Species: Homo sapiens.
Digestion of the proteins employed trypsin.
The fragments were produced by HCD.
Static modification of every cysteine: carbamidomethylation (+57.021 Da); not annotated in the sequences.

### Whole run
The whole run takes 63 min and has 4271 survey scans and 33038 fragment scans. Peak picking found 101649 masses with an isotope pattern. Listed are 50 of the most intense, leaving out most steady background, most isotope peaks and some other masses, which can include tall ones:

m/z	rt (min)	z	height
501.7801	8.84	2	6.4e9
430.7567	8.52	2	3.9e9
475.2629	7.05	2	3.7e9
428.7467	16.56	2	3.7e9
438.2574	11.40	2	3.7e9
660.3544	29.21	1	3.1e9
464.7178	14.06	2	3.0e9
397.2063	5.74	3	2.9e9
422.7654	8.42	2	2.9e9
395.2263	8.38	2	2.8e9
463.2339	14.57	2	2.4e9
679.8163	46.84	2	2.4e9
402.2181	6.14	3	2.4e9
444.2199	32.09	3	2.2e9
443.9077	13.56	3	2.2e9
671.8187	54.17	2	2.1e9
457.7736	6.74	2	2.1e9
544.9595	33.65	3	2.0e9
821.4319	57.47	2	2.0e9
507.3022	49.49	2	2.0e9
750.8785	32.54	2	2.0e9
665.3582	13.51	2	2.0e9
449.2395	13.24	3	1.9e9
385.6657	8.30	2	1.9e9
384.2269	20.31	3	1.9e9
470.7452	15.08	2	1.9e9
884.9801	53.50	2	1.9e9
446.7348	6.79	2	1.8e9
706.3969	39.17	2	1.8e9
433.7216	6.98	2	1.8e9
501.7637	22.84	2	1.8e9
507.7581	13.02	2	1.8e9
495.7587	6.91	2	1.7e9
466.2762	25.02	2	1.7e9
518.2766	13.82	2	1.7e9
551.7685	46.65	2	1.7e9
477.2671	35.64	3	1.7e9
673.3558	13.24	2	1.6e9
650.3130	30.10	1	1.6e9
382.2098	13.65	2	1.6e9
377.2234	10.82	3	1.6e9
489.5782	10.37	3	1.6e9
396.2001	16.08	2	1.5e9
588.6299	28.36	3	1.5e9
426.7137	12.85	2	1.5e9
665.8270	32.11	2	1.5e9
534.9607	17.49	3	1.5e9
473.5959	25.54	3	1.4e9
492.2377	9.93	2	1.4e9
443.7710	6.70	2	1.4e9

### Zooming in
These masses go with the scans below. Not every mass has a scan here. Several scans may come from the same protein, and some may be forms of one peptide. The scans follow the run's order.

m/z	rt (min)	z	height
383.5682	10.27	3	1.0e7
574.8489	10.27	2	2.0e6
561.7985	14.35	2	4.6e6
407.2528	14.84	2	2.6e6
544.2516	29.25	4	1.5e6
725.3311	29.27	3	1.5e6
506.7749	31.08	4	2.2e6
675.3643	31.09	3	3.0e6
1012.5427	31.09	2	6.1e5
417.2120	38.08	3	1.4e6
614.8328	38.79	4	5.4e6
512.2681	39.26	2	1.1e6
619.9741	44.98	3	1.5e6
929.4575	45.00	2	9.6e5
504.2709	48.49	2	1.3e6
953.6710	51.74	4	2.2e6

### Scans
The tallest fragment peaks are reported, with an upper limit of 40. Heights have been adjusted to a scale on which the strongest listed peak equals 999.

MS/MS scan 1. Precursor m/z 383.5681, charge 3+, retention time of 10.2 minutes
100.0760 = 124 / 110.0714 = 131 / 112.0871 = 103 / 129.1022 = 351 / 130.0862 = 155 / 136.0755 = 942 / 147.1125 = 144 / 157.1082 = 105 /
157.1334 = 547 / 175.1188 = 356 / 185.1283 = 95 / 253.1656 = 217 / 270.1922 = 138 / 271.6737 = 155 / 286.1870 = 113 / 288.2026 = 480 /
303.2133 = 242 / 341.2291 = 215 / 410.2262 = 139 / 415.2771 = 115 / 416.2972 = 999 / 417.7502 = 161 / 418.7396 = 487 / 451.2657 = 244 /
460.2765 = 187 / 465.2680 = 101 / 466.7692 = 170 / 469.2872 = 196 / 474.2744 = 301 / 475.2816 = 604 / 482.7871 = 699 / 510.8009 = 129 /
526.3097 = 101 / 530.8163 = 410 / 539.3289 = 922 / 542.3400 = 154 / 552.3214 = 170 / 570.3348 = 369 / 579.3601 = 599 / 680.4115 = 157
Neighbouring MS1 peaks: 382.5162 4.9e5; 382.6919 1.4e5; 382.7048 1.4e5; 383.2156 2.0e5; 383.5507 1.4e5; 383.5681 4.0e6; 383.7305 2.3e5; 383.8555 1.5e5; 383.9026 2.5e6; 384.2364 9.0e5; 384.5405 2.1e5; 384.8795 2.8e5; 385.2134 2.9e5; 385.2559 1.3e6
Fragment assignments: 112.0871 imm(R-NH3) | 129.1022 y1-H2O | 130.0862 y1-NH3 | 136.0755 imm(Y) | 147.1125 y1 | 157.1334 a2 | 185.1283 b2 | 270.1922 int. LR | 286.1870 y2-NH3 | 303.2133 y2 | 341.2291 b3 | 416.2972 y3 | 469.2872 b4 | 474.2744 y7-NH3^2+ | 482.7871 y7^2+ | 530.8163 y8-NH3^2+ | 539.3289 y8^2+ | 542.3400 a5 | 552.3214 b5-H2O | 570.3348 b5 | 579.3601 y4 | 680.4115 y5
Best match: ALRQTYIRK (0.99)
From: Myosin-binding protein H-like (MYBPHL, A2RUH7)

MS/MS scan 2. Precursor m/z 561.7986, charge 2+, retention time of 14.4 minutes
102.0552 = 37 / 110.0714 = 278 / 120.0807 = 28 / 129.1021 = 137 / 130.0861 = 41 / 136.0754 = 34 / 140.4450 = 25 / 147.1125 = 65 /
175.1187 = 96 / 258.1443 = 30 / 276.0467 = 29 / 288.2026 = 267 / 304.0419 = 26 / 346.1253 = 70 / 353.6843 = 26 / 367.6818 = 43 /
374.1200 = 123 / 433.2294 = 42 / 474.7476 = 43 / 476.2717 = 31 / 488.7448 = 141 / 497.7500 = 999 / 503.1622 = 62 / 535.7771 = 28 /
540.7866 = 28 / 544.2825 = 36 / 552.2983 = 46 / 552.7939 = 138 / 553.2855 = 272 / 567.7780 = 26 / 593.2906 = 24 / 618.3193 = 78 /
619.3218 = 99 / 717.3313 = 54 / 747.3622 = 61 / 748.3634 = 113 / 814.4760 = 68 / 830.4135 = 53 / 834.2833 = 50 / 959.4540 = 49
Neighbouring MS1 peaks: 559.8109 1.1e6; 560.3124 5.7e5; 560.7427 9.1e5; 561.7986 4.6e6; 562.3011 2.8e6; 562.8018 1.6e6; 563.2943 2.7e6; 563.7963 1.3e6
Fragment assignments: 102.0552 a1 | 129.1021 y1-H2O | 130.0861 y1-NH3 | 136.0754 imm(Y) | 147.1125 y1 | 258.1443 y2-H2O | 367.6818 b5^2+ | 476.2717 int. YRR | 488.7448 b7^2+ | 552.7939 precursor-H2O^2+ | 553.2855 precursor-NH3^2+ | 717.3313 b5-NH3 | 830.4135 b6-NH3 | 959.4540 b7-NH3
Best match: [Acetyl]-SYRRELEK (0.65)
From: Tropomodulin-1 (TMOD1, P28289), if the peptide is right

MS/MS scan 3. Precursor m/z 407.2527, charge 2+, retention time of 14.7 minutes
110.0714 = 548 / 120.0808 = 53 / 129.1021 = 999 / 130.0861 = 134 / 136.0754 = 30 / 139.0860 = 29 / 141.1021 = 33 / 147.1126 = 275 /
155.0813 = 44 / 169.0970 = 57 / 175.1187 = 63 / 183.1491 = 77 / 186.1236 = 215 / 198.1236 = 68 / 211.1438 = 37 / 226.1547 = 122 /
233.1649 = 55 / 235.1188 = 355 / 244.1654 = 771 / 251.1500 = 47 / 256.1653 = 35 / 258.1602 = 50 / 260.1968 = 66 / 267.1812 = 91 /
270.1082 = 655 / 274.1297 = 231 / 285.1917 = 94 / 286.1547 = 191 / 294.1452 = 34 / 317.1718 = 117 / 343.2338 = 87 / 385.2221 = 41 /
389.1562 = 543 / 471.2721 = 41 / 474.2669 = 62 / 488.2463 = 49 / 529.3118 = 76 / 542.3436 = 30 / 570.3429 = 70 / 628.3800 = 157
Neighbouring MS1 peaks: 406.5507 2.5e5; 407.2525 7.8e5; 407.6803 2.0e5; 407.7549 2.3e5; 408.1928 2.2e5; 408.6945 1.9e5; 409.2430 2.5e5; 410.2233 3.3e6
Fragment assignments: 129.1021 y1-H2O | 130.0861 y1-NH3 | 147.1126 y1 | 169.0970 b2-NH3 | 186.1236 b2 | 226.1547 y2-H2O | 244.1654 y2 | 267.1812 b3-H2O | 285.1917 b3 | 343.2338 y3 | 385.2221 int. VWV | 471.2721 b4 | 529.3118 y4 | 542.3436 a5 | 570.3429 b5 | 628.3800 y5
Best match: GKVWVPK (0.99)
From: Tropomodulin-1 (TMOD1, P28289)

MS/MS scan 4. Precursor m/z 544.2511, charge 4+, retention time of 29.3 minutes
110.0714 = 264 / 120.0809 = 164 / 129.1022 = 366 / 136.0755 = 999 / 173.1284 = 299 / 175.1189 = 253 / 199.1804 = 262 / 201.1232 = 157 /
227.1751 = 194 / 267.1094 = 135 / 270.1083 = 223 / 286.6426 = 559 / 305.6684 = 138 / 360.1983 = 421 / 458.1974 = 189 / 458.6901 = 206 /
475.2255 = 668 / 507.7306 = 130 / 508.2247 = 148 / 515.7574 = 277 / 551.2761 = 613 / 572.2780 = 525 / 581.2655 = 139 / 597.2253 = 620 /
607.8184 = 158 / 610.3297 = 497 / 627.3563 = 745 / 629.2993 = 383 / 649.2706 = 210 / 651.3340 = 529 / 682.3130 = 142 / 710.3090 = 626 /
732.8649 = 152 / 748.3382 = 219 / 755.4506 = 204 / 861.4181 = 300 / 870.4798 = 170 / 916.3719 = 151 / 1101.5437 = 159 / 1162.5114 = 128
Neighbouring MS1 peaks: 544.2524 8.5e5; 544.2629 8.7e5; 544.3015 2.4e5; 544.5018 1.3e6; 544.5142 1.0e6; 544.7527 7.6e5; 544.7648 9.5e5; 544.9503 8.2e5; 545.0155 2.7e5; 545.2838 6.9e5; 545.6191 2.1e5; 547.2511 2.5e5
Fragment assignments: 110.0714 imm(H) | 120.0809 imm(F) | 175.1189 y1 | 270.1083 int. PDG | 286.6426 y5^2+ | 360.1983 y3 | 458.1974 y4-NH3 | 458.6901 b8-NH3^2+ | 475.2255 y4 | 507.7306 b9-H2O^2+ | 508.2247 b9-NH3^2+ | 572.2780 y5 | 581.2655 b10-H2O^2+ | 629.2993 y6 | 916.3719 b8-NH3 | 1162.5114 b10-NH3
Best match: QCEAHLGHVFPDGPGPN[Deamidated]GQR (0.90)
From: Methionine-R-sulfoxide reductase B2, mitochondrial (MSRB2, Q9Y3D2)

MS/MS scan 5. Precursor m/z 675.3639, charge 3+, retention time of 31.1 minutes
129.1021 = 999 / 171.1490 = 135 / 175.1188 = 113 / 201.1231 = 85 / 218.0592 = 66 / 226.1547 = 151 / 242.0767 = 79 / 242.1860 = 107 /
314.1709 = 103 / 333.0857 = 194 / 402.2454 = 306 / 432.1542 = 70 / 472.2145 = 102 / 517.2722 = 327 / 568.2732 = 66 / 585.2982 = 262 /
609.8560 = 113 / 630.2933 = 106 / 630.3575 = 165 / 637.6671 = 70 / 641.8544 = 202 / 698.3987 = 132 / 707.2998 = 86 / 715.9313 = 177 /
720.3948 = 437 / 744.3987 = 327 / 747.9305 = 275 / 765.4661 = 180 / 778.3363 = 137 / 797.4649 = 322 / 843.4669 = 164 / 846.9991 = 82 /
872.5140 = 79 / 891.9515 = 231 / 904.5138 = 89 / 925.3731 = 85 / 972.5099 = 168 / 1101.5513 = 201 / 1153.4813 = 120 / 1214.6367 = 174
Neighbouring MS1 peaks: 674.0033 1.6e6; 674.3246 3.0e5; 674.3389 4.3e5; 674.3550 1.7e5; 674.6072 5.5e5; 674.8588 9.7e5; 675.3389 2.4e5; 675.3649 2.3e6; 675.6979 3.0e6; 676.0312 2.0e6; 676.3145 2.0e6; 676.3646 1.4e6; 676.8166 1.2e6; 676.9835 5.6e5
Fragment assignments: 175.1188 y1 | 226.1547 int. PK | 242.1860 b2 | 402.2454 y3 | 472.2145 int. KNND | 517.2722 y4 | 568.2732 b5-NH3 | 585.2982 b5 | 630.3575 y5 | 637.6671 y16^3+ | 720.3948 y12^2+ | 744.3987 y6 | 843.4669 y7 | 891.9515 y15^2+ | 972.5099 y8 | 1101.5513 y9 | 1214.6367 y10
Best match: IKNNDPKLEEVNLN[Deamidated]NIR (0.98)
From: Tropomodulin-1 (TMOD1, P28289)

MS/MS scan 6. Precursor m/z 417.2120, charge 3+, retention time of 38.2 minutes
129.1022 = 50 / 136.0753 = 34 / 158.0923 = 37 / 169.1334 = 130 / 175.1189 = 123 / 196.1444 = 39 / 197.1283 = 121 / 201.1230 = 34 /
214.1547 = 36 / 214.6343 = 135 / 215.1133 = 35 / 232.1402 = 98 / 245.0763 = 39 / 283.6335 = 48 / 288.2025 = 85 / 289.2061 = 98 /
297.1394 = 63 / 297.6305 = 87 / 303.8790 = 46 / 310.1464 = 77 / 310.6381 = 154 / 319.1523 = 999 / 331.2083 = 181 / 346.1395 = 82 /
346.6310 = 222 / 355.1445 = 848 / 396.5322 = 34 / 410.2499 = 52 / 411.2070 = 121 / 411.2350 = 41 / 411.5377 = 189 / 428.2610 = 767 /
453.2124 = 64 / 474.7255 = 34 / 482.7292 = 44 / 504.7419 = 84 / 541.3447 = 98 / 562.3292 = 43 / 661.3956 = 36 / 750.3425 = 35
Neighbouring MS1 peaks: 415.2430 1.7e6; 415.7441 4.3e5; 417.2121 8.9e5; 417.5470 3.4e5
Fragment assignments: no ion series assigned
Best match: no confident match

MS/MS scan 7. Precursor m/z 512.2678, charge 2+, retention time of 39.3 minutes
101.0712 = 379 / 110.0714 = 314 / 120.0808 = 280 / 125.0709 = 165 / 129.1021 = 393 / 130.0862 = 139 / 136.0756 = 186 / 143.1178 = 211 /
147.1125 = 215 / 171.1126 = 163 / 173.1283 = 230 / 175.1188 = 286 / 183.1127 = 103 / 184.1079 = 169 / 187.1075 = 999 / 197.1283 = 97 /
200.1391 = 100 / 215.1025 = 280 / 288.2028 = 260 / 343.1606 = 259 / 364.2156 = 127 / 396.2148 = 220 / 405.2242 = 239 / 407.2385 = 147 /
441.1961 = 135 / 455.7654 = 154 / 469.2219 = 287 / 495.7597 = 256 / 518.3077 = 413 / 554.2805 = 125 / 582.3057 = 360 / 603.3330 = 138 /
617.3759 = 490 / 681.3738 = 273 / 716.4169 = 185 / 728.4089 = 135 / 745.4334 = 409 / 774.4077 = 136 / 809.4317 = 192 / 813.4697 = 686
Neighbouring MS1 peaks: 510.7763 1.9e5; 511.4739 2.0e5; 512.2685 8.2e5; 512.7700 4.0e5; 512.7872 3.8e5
Fragment assignments: 101.0712 imm(Q) | 120.0808 imm(F) | 175.1188 y1 | 187.1075 a2 | 215.1025 b2 | 343.1606 b3 | 405.2242 y6^2+ | 469.2219 y3 | 518.3077 y4-CH4SO | 582.3057 y4 | 617.3759 y5-CH4SO | 681.3738 y5 | 745.4334 y6-CH4SO | 809.4317 y6
Best match: DVQVLFM[Oxidation]R (0.99)
From: 5-oxoprolinase (OPLAH, O14841)

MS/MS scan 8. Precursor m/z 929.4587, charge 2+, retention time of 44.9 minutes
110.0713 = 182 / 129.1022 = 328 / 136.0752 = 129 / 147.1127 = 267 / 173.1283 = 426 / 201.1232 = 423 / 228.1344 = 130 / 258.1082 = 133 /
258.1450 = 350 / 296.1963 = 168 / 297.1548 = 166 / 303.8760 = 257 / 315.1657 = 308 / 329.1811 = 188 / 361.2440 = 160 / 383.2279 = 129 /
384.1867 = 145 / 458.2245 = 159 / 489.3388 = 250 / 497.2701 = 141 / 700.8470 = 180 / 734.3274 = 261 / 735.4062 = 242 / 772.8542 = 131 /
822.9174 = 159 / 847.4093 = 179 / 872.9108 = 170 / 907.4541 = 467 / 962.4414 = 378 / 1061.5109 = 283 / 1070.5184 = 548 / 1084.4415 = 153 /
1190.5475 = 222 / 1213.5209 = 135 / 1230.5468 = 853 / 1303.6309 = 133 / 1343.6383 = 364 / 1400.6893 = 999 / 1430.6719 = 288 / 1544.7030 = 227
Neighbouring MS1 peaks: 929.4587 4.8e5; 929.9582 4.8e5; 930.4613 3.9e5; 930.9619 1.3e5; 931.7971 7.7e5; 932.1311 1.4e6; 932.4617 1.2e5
Fragment assignments: 129.1022 y1-H2O | 136.0752 imm(Y) | 147.1127 y1 | 173.1283 a2 | 201.1232 b2 | 228.1344 int. LN | 296.1963 b3-H2O | 297.1548 int. SLN-H2O | 315.1657 int. SLN | 361.2440 y3 | 489.3388 y4 | 497.2701 b5-H2O | 735.4062 y6 | 772.8542 y13^2+ | 872.9108 y15^2+ | 907.4541 y8 | 1070.5184 y9 | 1213.5209 y10-NH3 | 1230.5468 y10 | 1343.6383 y11 | 1430.6719 y12 | 1544.7030 y13
Best match: ISLNSLCYGDMDKTIK (0.99)
From: Copine-3 (CPNE3, O75131)

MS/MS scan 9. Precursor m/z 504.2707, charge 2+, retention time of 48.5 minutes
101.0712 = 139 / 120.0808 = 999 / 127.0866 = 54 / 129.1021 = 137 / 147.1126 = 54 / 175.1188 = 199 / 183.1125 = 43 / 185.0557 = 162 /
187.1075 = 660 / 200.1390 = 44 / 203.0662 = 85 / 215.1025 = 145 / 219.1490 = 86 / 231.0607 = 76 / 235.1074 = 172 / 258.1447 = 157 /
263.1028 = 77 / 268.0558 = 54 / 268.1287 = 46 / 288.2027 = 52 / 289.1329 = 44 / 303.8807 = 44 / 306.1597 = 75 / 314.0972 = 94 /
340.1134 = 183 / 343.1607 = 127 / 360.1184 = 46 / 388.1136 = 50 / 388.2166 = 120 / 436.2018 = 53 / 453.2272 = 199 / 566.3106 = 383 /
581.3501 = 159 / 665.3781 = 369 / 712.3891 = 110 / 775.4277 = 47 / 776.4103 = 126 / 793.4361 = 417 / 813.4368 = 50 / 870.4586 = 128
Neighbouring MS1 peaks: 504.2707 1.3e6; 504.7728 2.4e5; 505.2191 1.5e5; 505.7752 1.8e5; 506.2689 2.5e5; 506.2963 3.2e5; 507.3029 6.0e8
Compared with scan 7, this peptide measures about 15.99 Da lighter. Recurring here: that scan's b2, b3 and y1. Moved by the same mass: scan 7's y3 to 453.2272, y4 to 566.3106, y5 to 665.3781, y6 to 793.4361.
Fragment assignments: 101.0712 imm(Q) | 120.0808 imm(F) | 175.1188 y1 | 187.1075 a2 | 215.1025 b2 | 289.1329 y2-NH3 | 306.1597 y2 | 343.1607 b3 | 436.2018 y3-NH3 | 453.2272 y3 | 566.3106 y4 | 665.3781 y5 | 776.4103 y6-NH3 | 793.4361 y6
Best match: DVQVLFMR (0.99)
From: 5-oxoprolinase (OPLAH, O14841)
Another precursor seems to contribute: DDFDFGTMGHVIR [z=3] - 231.0607 b2 | 288.2027 y2 | 581.3501 y5 | 712.3891 y6 | 813.4368 y7 | 870.4586 y8

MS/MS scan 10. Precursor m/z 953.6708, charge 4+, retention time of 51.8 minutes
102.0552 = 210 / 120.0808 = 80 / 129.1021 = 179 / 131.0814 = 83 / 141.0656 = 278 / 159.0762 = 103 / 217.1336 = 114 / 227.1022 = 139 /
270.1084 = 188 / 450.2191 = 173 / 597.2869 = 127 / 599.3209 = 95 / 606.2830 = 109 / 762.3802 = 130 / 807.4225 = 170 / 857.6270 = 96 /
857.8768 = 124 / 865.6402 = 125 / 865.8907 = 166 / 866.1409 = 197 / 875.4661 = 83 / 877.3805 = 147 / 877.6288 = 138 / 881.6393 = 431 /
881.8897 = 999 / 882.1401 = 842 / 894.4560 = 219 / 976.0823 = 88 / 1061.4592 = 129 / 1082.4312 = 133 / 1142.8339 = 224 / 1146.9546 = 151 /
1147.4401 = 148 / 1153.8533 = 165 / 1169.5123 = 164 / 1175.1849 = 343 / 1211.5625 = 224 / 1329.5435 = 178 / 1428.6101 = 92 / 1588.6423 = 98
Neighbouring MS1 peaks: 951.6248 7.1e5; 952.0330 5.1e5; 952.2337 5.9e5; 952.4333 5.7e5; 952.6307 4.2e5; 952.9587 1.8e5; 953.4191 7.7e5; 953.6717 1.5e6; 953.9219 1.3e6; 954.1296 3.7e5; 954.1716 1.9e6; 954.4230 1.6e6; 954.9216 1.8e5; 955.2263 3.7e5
Fragment assignments: 102.0552 imm(E) | 120.0808 imm(F) | 129.1021 y1-H2O | 131.0814 a2 | 141.0656 b2-H2O | 159.0762 b2 | 270.1084 b3-H2O | 450.2191 y4 | 597.2869 y5 | 599.3209 int. PPFSGI | 807.4225 y7 | 881.6393 y30^4+ | 881.8897 y30^4+ 13C | 882.1401 y30^4+ 13C2 | 894.4560 y8 | 1061.4592 y27^3+ | 1082.4312 y18^2+ | 1142.8339 y29^3+ | 1146.9546 y19^2+ | 1169.5123 y10 | 1175.1849 y30^3+ | 1329.5435 y11 | 1428.6101 y12 | 1588.6423 y13
Best match: GTEPPFSGIYLNNKEAGM[Oxidation]YHCVCCDSPLFSSEK isolated at M+1 (0.85)
From: Methionine-R-sulfoxide reductase B2, mitochondrial (MSRB2, Q9Y3D2)

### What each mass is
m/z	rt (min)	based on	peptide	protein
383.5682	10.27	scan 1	ALRQTYIRK	MYBPHL
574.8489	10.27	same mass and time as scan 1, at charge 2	ALRQTYIRK	MYBPHL
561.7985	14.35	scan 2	[Acetyl]-SYRRELEK (uncertain)	TMOD1, if the peptide is right
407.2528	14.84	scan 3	GKVWVPK	TMOD1
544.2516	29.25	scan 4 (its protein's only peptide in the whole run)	QCEAHLGHVFPDGPGPN[Deamidated]GQR	MSRB2 (rests on one peptide)
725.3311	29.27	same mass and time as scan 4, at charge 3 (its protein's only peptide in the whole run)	QCEAHLGHVFPDGPGPN[Deamidated]GQR	MSRB2 (rests on one peptide)
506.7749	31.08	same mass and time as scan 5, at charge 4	IKNNDPKLEEVNLN[Deamidated]NIR	TMOD1
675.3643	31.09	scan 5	IKNNDPKLEEVNLN[Deamidated]NIR	TMOD1
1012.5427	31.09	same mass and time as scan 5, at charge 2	IKNNDPKLEEVNLN[Deamidated]NIR	TMOD1
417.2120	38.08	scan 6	no label	-
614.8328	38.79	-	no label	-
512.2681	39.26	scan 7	DVQVLFM[Oxidation]R	OPLAH
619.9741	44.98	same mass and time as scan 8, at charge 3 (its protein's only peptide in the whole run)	ISLNSLCYGDMDKTIK	CPNE3 (rests on one peptide)
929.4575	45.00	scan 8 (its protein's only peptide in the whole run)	ISLNSLCYGDMDKTIK	CPNE3 (rests on one peptide)
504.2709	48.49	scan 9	DVQVLFMR	OPLAH
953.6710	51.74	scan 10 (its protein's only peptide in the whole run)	GTEPPFSGIYLNNKEAGM[Oxidation]YHCVCCDSPLFSSEK isolated at M+1	MSRB2 (rests on one peptide)

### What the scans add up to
- Scans 3 and 5: 2 peptides of Tropomodulin-1 (TMOD1, P28289). These scans cover residues 93-99 and 190-206 of its 359 residues. Scan 2 may belong here too.
- Scans 4 and 10: 2 peptides of Methionine-R-sulfoxide reductase B2, mitochondrial (MSRB2, Q9Y3D2). These scans cover residues 70-102 and 148-167 of its 182 residues.